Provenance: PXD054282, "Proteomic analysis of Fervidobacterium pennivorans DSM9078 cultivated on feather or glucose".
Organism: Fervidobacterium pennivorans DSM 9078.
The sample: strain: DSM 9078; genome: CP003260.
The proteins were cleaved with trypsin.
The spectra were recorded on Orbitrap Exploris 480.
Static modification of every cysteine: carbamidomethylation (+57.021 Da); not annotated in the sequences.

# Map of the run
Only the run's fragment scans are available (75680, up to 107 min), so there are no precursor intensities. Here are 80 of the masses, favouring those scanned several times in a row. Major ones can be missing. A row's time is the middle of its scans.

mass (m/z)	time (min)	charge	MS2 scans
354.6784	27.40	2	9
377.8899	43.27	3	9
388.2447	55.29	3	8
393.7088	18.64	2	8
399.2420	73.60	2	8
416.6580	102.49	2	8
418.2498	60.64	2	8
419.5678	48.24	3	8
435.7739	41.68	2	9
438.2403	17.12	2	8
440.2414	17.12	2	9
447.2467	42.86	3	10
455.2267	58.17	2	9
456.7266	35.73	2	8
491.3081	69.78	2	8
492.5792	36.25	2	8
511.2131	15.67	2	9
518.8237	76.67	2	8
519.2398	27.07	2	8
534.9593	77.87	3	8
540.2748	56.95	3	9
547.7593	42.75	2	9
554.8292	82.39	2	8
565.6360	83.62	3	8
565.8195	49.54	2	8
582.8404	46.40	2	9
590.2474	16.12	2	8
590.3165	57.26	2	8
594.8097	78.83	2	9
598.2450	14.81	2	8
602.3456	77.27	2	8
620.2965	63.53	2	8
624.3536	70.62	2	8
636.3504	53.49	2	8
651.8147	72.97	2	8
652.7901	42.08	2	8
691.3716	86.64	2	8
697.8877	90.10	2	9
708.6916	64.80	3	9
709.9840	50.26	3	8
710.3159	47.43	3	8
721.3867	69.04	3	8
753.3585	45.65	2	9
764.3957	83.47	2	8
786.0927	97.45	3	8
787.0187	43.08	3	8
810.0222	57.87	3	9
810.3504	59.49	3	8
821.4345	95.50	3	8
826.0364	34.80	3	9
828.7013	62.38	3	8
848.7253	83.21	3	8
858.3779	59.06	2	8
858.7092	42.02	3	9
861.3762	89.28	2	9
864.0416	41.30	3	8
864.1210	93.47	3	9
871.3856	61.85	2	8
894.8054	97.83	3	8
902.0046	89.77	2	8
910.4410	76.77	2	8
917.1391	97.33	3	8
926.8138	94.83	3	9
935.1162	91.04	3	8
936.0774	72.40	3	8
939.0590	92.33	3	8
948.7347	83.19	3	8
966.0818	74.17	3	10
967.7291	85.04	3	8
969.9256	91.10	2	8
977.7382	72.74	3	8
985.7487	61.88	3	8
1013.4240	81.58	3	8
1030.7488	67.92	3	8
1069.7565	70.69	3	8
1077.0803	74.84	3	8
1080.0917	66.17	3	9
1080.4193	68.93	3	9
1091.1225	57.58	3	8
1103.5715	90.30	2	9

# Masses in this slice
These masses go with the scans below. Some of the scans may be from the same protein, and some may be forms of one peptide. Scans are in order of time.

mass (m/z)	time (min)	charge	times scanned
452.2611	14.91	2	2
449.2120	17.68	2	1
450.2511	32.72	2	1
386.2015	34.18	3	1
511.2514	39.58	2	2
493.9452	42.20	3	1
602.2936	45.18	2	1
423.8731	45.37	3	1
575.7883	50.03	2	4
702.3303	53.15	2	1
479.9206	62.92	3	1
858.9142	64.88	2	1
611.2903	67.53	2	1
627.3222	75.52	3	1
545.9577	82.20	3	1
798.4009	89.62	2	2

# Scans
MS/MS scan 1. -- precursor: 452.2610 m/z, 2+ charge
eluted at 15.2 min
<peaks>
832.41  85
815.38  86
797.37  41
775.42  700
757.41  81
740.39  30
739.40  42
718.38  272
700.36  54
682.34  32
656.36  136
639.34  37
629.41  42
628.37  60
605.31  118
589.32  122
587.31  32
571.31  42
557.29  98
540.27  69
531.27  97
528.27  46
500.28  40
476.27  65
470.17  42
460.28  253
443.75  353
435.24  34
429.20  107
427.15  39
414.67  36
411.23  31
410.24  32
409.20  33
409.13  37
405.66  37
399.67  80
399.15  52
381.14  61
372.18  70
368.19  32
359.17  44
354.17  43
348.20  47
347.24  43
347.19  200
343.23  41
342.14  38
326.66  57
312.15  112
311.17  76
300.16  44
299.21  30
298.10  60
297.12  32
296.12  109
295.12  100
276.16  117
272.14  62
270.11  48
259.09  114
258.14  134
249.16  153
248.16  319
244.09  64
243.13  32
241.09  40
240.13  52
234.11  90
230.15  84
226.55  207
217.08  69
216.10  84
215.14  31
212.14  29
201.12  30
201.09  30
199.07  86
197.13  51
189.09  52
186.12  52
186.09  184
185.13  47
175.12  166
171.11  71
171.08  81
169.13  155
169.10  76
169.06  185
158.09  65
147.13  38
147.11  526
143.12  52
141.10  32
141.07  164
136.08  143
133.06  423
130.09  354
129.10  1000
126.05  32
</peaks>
Assigned peaks:
147.11  y(1) +K
248.16  y(2) +T
476.27  y(4) +EV
605.31  y(5) +E
775.42  y(7) +GI
186.12  b(2) +KG
299.21  b(3) +I
557.29  b(5) +EE
656.36  b(6) +V
757.41  b(7) +T
129.10  y(1)-H2O
130.09  y(1)-NH3
230.15  y(2)-H2O
587.31  y(5)-H2O
169.10  b(2)-NH3
410.24  b(4)-H2O
540.27  b(5)-NH3
639.34  b(6)-NH3
739.40  b(7)-H2O
628.37  a(6)
443.75  parent-NH3^2
300.16  int GIE
354.17  int IEE-H2O
372.18  int IEE
429.20  int GIEE
Proposed peptides:
1) KGIEEVTK, probability 99%

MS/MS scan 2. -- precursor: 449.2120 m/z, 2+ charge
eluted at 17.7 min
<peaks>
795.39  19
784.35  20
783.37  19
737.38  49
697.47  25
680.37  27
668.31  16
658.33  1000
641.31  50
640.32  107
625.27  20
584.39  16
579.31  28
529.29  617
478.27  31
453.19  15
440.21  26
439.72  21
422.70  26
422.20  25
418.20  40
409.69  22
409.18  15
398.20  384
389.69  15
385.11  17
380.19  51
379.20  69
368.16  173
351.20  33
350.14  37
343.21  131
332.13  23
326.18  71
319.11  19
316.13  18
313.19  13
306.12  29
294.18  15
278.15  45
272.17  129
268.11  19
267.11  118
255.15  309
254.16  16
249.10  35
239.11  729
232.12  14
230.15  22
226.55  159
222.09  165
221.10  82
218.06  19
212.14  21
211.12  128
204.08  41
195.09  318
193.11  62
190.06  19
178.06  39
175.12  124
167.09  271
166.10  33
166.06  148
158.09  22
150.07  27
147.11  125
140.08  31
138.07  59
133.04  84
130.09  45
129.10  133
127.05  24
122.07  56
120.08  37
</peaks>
Assigned peaks:
147.11  y(1) +K
278.15  y(2) +M
379.20  y(3) +T
478.27  y(4) +V
579.31  y(5) +T
680.37  y(6) +T
737.38  y(7) +G
218.06  b(2) +CG
319.11  b(3) +T
129.10  y(1)-H2O
130.09  y(1)-NH3
133.04  a(1)
190.06  a(2)
440.21  parent-H2O^2
Proposed peptides:
1) CGTTVTMK, probability 90%
Probably co-isolated: THEWAPR (2+, m/z 448.72): y(1) 175.12, b(2) 239.11, y(2) 272.17, y(3) 343.21, b(3) 368.16, y(4) 529.29, b(5) 625.27, y(5) 658.33, y(6) 795.39

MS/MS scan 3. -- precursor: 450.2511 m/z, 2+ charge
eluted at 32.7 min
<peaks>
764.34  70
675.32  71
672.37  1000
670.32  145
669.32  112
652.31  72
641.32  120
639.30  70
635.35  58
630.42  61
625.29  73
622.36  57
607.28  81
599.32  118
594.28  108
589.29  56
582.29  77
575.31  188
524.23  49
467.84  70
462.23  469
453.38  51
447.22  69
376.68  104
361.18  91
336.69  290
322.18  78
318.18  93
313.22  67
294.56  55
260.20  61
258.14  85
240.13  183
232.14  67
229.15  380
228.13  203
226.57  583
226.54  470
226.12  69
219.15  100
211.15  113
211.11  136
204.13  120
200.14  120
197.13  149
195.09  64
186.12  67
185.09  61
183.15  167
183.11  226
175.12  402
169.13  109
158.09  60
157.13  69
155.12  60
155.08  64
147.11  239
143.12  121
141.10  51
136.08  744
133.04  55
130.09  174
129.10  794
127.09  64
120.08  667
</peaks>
Assigned peaks:
175.12  y(1) +R
361.18  y(3) +GE
462.23  y(4) +T
575.31  y(5) +L
672.37  y(6) +P
336.69  y(6)^2
228.13  b(2) +IN
158.09  y(1)-NH3
211.11  b(2)-NH3
200.14  a(2)
Proposed peptides:
1) INPLTGER, probability 99%

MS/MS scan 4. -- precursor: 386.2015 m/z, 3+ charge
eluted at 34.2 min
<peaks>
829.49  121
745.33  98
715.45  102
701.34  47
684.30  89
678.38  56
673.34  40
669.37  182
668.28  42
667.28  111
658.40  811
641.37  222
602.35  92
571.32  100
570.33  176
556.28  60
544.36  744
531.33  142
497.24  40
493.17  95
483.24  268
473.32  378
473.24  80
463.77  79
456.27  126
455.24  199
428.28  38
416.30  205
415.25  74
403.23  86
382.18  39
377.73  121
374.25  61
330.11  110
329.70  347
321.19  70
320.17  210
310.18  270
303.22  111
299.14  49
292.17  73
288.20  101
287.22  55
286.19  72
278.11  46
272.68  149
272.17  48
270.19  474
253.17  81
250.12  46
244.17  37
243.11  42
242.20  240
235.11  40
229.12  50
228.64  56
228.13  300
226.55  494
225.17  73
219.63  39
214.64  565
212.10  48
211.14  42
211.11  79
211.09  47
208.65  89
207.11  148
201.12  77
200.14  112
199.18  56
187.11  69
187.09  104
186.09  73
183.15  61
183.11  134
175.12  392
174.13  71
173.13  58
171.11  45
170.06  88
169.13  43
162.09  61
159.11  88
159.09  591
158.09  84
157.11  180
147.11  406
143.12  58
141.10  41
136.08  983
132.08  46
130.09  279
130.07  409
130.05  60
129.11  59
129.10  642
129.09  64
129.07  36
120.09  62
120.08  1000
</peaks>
Assigned peaks:
147.11  y(1) +K
310.18  y(2) +Y
473.24  y(3) +Y
701.34  y(5) +NN
270.19  b(2) +RL
456.27  b(3) +W
228.64  b(3)^2
570.33  b(4) +N
129.10  y(1)-H2O
130.09  y(1)-NH3
684.30  y(5)-NH3
253.17  b(2)-NH3
219.63  b(3)-H2O^2
129.11  a(1)
242.20  a(2)
428.28  a(3)
136.08  immonium Y
159.09  immonium W
Proposed peptides:
1) RLWNNYYK, probability 99%

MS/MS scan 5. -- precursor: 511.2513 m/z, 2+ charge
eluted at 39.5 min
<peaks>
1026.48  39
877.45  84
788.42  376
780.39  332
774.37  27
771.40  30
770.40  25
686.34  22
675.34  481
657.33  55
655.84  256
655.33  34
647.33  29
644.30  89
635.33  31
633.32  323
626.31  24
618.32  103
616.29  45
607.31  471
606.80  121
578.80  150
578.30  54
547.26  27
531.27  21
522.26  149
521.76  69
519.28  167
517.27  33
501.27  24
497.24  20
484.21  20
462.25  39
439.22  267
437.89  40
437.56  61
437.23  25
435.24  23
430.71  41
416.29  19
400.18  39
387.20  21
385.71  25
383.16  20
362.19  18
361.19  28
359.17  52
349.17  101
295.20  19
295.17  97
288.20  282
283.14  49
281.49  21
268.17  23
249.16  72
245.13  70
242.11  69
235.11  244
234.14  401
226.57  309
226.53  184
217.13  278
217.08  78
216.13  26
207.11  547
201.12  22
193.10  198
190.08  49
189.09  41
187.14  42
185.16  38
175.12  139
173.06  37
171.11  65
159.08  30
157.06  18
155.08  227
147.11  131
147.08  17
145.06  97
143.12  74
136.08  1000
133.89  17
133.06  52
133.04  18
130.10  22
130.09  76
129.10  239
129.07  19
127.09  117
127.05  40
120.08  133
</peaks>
Assigned peaks:
147.11  y(1) +K
234.14  y(2) +S
349.17  y(3) +D
462.25  y(4) +L
519.28  y(5) +G
633.32  y(6) +N
780.39  y(7) +F
877.45  y(8) +P
439.22  y(8)^2
145.06  b(2) +SG
242.11  b(3) +P
129.10  y(1)-H2O
130.09  y(1)-NH3
216.13  y(2)-H2O
501.27  y(5)-H2O
616.29  y(6)-NH3
430.71  y(8)-NH3^2
127.05  b(2)-H2O
400.18  int NGLD
644.30  int PFNGLD
120.08  immonium F
Proposed peptides:
1) SGPFNGLDSK, probability 99%

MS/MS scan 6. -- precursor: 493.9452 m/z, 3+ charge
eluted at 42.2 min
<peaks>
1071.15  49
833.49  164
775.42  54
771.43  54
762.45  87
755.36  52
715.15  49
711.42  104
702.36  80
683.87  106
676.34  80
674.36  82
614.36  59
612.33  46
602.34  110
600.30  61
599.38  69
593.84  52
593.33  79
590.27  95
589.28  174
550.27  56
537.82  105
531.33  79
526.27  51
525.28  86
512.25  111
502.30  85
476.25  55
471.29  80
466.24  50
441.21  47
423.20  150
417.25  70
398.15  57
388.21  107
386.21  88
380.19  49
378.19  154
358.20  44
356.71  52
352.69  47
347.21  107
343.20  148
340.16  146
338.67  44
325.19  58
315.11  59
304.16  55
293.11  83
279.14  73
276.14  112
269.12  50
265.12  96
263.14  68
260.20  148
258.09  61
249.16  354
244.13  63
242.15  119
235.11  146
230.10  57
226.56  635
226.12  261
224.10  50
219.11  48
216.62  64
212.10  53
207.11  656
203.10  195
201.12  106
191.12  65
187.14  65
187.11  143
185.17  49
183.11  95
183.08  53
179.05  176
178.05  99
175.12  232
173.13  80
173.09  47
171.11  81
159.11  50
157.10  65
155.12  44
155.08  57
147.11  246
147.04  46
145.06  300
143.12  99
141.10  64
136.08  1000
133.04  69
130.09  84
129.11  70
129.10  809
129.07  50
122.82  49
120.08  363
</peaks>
Assigned peaks:
343.20  y(4)
471.29  y(5) +K
599.38  y(6) +K
762.45  y(7) +Y
833.49  y(8) +A
417.25  y(8)^2
502.30  y(10)^2 +GL
537.82  y(11)^2 +A
602.34  y(12)^2 +E
683.87  y(13)^2 +Y
171.11  y(2)-H2O
593.33  y(12)-H2O^2
249.16  a(2)
226.12  int PGA
242.15  int AGL
136.08  immonium Y
Proposed peptides:
1) LYEAGLAYKKPGAV, probability 99%

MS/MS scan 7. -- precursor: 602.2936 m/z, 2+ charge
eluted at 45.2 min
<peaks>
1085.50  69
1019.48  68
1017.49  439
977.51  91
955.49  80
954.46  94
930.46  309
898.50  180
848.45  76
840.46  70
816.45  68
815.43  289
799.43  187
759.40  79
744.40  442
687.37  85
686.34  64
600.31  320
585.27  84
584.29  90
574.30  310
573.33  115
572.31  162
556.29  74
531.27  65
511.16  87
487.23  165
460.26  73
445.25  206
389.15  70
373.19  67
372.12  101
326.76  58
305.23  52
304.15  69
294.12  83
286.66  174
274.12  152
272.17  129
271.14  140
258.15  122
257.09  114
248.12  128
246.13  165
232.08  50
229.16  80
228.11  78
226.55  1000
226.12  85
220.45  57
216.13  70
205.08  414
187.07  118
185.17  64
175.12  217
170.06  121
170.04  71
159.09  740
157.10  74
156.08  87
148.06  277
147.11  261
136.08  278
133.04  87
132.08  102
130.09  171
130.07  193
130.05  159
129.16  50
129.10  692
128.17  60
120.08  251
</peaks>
Assigned peaks:
175.12  y(1) +R
445.25  y(4) +GVN
574.30  y(5) +E
687.37  y(6) +I
744.40  y(7) +G
815.43  y(8) +A
930.46  y(9) +D
1017.49  y(10) +S
274.12  b(2) +WS
389.15  b(3) +D
556.29  y(5)-H2O
246.13  a(2)
271.14  int GVN
159.09  immonium W
Proposed peptides:
1) WSDAGIEGVNR, probability 99%

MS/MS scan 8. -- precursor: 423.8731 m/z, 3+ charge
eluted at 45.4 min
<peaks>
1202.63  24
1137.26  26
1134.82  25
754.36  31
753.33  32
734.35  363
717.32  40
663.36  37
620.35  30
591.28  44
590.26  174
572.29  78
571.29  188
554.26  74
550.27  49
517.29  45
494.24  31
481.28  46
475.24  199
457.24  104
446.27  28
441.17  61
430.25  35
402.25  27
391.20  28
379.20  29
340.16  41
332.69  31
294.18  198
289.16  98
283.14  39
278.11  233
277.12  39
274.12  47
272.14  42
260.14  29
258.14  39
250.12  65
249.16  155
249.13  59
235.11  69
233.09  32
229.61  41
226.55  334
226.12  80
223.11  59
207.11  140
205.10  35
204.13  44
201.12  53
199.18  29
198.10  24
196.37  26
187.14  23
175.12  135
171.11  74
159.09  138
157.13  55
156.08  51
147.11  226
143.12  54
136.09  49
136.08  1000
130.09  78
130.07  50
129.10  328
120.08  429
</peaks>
Assigned peaks:
175.12  y(1) +R
289.16  y(2) +N
475.24  y(3) +W
590.26  y(4) +D
753.33  y(5) +Y
260.14  b(2) +KM
430.25  b(4) +GI
517.29  b(5) +S
272.14  y(2)-NH3
229.61  y(3)-NH3^2
207.11  b(4)-NH3^2
402.25  a(4)
258.14  int GIS
136.08  immonium Y
159.09  immonium W
Proposed peptides:
1) KMGISYDWNR, probability 99%

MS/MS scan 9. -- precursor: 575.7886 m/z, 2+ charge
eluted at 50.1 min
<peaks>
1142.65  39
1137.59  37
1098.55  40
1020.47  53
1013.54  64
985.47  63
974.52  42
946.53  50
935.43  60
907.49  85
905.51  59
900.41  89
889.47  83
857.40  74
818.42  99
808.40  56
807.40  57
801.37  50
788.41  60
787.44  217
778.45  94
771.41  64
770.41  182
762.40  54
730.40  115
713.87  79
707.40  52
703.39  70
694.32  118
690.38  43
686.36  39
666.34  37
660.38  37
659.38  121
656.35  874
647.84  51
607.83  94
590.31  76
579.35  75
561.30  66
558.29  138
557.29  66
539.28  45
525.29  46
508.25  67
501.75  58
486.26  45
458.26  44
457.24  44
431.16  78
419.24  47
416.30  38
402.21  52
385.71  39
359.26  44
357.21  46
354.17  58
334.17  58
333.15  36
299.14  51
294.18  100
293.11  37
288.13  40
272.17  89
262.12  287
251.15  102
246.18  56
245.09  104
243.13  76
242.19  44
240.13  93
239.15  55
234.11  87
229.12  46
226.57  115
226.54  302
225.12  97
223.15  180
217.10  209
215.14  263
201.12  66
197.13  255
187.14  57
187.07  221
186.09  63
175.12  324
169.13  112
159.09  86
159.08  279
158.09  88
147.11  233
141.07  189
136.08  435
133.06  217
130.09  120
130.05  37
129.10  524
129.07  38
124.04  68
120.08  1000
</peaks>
Assigned peaks:
147.11  y(1) +K
294.18  y(2) +F
457.24  y(3) +Y
900.41  y(6) +EQW
251.15  b(2) +HL
508.25  b(4) +EQ
694.32  b(5) +W
857.40  b(6) +Y
129.10  y(1)-H2O
130.09  y(1)-NH3
223.15  a(2)
666.34  a(5)
120.08  immonium F
136.08  immonium Y
159.09  immonium W
Proposed peptides:
1) HLEQWYFK, probability 95%

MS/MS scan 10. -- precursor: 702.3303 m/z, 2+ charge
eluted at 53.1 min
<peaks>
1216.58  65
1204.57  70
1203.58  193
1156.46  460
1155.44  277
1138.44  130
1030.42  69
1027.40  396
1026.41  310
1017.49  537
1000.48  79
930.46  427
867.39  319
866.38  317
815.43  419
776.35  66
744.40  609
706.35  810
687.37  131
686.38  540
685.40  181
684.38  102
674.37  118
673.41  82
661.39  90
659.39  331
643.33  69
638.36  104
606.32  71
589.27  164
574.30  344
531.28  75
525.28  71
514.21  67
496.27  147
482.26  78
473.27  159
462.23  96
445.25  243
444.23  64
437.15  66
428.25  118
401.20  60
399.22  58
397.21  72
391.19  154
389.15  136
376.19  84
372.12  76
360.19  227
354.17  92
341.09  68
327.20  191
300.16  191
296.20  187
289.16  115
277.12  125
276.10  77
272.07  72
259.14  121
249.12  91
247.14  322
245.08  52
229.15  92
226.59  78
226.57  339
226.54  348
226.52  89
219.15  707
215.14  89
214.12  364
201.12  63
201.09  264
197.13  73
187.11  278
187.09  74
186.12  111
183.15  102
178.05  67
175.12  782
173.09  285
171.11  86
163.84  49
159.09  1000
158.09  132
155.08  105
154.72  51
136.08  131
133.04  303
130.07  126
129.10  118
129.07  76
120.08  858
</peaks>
Compared with scan 7, the neutral mass is about 200.07 Da heavier. The peaks in common include that scan's y(1), y(4), y(5), y(6), y(7), y(8), y(9) and y(10).
Assigned peaks:
175.12  y(1) +R
289.16  y(2) +N
445.25  y(4) +GV
574.30  y(5) +E
687.37  y(6) +I
744.40  y(7) +G
815.43  y(8) +A
930.46  y(9) +D
1017.49  y(10) +S
1203.58  y(11) +W
201.09  b(2) +AE
158.09  y(1)-NH3
399.22  y(8)-H2O^2
1000.48  y(10)-NH3
173.09  a(2)
300.16  int GIE
389.15  int WSD
159.09  immonium W
Proposed peptides:
1) AEWSDAGIEGVNR, probability 99%

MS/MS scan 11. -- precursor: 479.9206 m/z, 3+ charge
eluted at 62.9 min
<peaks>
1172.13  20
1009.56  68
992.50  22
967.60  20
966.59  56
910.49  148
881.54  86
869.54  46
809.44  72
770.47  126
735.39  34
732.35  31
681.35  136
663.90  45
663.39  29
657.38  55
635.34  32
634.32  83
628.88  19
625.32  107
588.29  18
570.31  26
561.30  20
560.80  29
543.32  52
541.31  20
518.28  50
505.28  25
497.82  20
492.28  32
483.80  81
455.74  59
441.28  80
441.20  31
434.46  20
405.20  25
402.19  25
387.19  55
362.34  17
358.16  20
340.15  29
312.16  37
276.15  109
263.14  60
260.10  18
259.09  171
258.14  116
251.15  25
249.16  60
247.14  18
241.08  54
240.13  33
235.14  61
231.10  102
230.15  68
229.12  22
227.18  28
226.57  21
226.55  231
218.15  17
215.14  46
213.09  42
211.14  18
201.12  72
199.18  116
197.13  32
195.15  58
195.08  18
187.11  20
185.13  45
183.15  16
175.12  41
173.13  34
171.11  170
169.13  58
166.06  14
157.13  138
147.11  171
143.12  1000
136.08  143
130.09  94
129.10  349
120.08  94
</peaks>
Assigned peaks:
147.11  y(1) +K
276.15  y(2) +E
405.20  y(3) +E
518.28  y(4) +I
681.35  y(5) +Y
809.44  y(6) +K
910.49  y(7) +T
455.74  y(7)^2
1009.56  y(8) +V
505.28  y(8)^2
634.32  y(10)^2 +EE
171.11  b(2) +GI
129.10  y(1)-H2O
130.09  y(1)-NH3
258.14  y(2)-H2O
387.19  y(3)-H2O
560.80  y(9)-H2O^2
561.30  y(9)-NH3^2
625.32  y(10)-H2O^2
143.12  a(2)
173.13  int VT-CO
201.12  int VT
229.12  int EV
230.15  int TK
231.10  int EE-CO
241.08  int EE-H2O
259.09  int EE
340.15  int EEV-H2O
358.16  int EEV
492.28  int VTKY
136.08  immonium Y
Proposed peptides:
1) GIEEVTKYIEEK, probability 99%

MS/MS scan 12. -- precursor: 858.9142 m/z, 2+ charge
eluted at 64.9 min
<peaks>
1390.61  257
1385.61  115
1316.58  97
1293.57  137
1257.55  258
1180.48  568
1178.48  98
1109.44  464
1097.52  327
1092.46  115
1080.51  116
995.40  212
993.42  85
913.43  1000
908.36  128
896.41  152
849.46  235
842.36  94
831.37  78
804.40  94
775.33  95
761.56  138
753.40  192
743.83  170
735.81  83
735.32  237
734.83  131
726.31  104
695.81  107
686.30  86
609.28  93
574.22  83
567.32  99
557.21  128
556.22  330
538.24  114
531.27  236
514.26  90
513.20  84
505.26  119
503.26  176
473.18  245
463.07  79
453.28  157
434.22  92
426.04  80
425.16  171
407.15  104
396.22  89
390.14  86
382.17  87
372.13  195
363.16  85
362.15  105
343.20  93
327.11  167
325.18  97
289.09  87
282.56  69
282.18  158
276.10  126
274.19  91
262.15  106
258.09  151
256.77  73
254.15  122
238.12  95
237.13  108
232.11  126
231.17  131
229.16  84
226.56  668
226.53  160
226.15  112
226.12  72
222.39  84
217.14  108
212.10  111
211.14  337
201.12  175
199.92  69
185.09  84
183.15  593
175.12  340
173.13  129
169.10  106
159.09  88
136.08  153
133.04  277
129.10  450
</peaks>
Assigned peaks:
231.17  y(2) +VL
804.40  y(7)
226.15  b(2) +KP
453.28  b(5) +GAV
567.32  b(6) +N
753.40  b(7) +W
913.43  b(8) +C
1097.52  b(10) +PS
1257.55  b(11) +C
1385.61  b(12) +Q
743.83  b(13)^2 +T
896.41  b(8)-NH3
734.83  b(13)-H2O^2
735.32  b(13)-NH3^2
226.12  int PGA
325.18  int PGAV
372.13  int CQT-H2O
390.14  int CQT
473.18  int PSCQ
133.04  immonium C(cam)
159.09  immonium W
Proposed peptides:
1) KPGAVNWCPSCQTVL, probability 99%

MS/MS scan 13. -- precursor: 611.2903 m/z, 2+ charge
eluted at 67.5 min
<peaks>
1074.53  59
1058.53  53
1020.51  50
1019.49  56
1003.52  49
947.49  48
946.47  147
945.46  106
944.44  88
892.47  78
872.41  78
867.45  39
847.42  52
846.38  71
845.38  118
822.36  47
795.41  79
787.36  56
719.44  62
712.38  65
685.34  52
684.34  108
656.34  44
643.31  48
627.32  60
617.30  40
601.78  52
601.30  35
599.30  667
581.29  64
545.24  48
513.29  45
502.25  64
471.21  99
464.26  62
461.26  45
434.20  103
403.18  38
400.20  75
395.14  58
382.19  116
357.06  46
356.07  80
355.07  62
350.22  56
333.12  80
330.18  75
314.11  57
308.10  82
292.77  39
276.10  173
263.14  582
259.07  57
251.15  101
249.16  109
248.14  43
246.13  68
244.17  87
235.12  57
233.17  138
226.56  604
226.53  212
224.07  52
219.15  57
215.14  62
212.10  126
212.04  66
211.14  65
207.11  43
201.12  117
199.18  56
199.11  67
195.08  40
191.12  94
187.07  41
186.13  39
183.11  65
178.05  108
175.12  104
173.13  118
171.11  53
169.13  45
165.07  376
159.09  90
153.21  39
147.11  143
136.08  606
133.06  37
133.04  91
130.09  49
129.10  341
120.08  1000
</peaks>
Assigned peaks:
263.14  y(2) +PF
400.20  y(3) +H
946.47  y(8)
1074.53  y(9) +Q
276.10  b(2) +M[Oxidation]Q
333.12  b(3) +G
382.19  y(3)-H2O
212.10  b(2)-CH4SO
259.07  b(2)-NH3
350.22  int VLH
434.20  int GYNV
464.26  int NVLH
120.08  immonium F
136.08  immonium Y
Proposed peptides:
1) M[Oxidation]QGYNVLHPF, probability 75%

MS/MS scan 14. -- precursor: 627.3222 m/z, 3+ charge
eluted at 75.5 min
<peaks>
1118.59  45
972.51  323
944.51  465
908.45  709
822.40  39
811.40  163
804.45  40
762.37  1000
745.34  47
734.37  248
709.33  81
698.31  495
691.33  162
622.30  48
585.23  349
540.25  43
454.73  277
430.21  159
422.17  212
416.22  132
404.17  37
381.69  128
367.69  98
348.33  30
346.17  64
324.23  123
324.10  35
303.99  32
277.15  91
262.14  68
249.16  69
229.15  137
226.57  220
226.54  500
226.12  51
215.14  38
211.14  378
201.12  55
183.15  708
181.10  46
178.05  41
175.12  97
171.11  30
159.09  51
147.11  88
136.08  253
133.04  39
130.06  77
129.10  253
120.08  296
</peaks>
Assigned peaks:
147.11  y(1) +K
262.14  y(2) +D
422.17  y(3) +C
585.23  y(4) +Y
698.31  y(5) +I
811.40  y(6) +I
908.45  y(7) +P
454.73  y(7)^2
1118.59  y(9) +PI
691.33  b(5)
346.17  b(5)^2
762.37  b(6) +A
381.69  b(6)^2
430.21  b(7)^2 +P
972.51  b(8) +I
129.10  y(1)-H2O
745.34  b(6)-NH3
734.37  a(6)
944.51  a(8)
183.15  int PI-CO
211.14  int PI
226.12  int GAP
249.16  int IY-CO
277.15  int IY
324.10  int YC
324.23  int IPI
133.04  immonium C(cam)
136.08  immonium Y
159.09  immonium W
Proposed peptides:
1) QRYWGAPIPIIYCDK, probability 99%

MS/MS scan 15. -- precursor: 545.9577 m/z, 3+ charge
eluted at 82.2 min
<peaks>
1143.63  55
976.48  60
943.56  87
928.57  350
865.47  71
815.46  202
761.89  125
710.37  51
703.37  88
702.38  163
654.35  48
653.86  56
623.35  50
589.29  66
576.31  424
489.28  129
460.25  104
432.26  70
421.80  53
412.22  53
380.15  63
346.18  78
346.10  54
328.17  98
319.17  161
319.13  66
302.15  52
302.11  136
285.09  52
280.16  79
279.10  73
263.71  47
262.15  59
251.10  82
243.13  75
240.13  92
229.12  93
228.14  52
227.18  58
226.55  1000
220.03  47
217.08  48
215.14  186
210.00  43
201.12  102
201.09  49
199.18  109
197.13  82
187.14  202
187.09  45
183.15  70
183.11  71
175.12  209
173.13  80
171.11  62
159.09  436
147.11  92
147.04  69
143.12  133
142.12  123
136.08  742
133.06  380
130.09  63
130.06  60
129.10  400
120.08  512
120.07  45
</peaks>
Assigned peaks:
175.12  y(1) +R
460.25  y(4) +GLD
589.29  y(5) +E
702.38  y(6) +L
815.46  y(7) +L
943.56  y(8) +K
1143.63  y(10) +AE
653.86  y(11)^2 +Y
761.89  y(13)^2 +TD
215.14  b(2) +IT
197.13  b(2)-H2O
187.14  a(2)
380.15  int TDY
136.08  immonium Y
Proposed peptides:
1) ITDYAEKLLEGLDR, probability 99%

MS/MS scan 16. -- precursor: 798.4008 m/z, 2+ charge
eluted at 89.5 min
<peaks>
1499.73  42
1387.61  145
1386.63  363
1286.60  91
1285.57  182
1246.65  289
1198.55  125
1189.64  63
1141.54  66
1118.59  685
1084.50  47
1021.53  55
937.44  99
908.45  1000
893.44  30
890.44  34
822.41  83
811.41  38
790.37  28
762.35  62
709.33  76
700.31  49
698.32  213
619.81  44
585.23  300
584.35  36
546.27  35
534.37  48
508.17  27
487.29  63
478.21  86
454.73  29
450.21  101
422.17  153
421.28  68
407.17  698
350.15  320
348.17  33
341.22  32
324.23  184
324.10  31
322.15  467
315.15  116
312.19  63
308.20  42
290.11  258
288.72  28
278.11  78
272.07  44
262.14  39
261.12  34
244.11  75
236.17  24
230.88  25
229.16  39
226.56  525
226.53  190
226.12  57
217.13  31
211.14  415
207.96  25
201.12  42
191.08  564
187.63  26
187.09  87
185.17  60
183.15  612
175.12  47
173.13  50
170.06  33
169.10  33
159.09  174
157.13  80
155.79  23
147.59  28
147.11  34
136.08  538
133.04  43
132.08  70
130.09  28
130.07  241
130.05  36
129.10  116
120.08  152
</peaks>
Compared with scan 14, this peptide measures about 284.16 Da lighter. Recurring here: scan 14's y(2), y(3), y(4), y(5), y(6), y(7), y(7)^2 and y(9). Shifted by that mass: scan 14's b(5) to 407.17 (b(3) here), b(6) to 478.21 (b(4) here).
Assigned peaks:
147.11  y(1) +K
262.14  y(2) +D
422.17  y(3) +C
585.23  y(4) +Y
698.32  y(5) +I
811.41  y(6) +I
908.45  y(7) +P
454.73  y(7)^2
1021.53  y(8) +I
1118.59  y(9) +P
1189.64  y(10) +A
1246.65  y(11) +G
350.15  b(2) +YW
407.17  b(3) +G
478.21  b(4) +A
129.10  y(1)-H2O
130.09  y(1)-NH3
890.44  y(7)-H2O
322.15  a(2)
450.21  a(4)
169.10  int AP
183.15  int PI-CO
211.14  int PI
226.12  int GAP
244.11  int WG
308.20  int PIP
315.15  int WGA
324.10  int YC
324.23  int IPI
421.28  int PIPI
487.29  int PIIY
534.37  int PIPII
762.35  int PIIYCD
133.04  immonium C(cam)
136.08  immonium Y
159.09  immonium W
Proposed peptides:
1) YWGAPIPIIYCDK, probability 99%

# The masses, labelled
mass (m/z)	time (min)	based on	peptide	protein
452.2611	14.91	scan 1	KGIEEVTK	leuS
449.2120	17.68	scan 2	CGTTVTMK	leuS
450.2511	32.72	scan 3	INPLTGER	leuS
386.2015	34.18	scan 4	RLWNNYYK	leuS
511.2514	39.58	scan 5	SGPFNGLDSK	leuS
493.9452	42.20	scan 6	LYEAGLAYKKPGAV	leuS
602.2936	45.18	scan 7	WSDAGIEGVNR	leuS
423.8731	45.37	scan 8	KMGISYDWNR	leuS
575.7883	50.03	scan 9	HLEQWYFK	leuS
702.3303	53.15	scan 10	AEWSDAGIEGVNR	leuS
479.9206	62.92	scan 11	GIEEVTKYIEEK	leuS
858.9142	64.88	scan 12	KPGAVNWCPSCQTVL	leuS
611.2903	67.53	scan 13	M[Oxidation]QGYNVLHPF (uncertain)	leuS, if the peptide is right
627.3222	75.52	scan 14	QRYWGAPIPIIYCDK	leuS
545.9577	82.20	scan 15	ITDYAEKLLEGLDR	leuS
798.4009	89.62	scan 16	YWGAPIPIIYCDK	leuS

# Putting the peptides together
- Scans 1, 2, 3, 4, 5, 6, 7, 8, 9, 10, 11, 12, 14, 15 and 16: 15 peptides of Leucine--tRNA ligase (leuS, H9U9L7). These scans cover residues 113-122, 142-165, 178-207, 311-318, 384-406, 425-439, 615-627 and 631-638 of its 818 residues. Scan 13 may belong here too.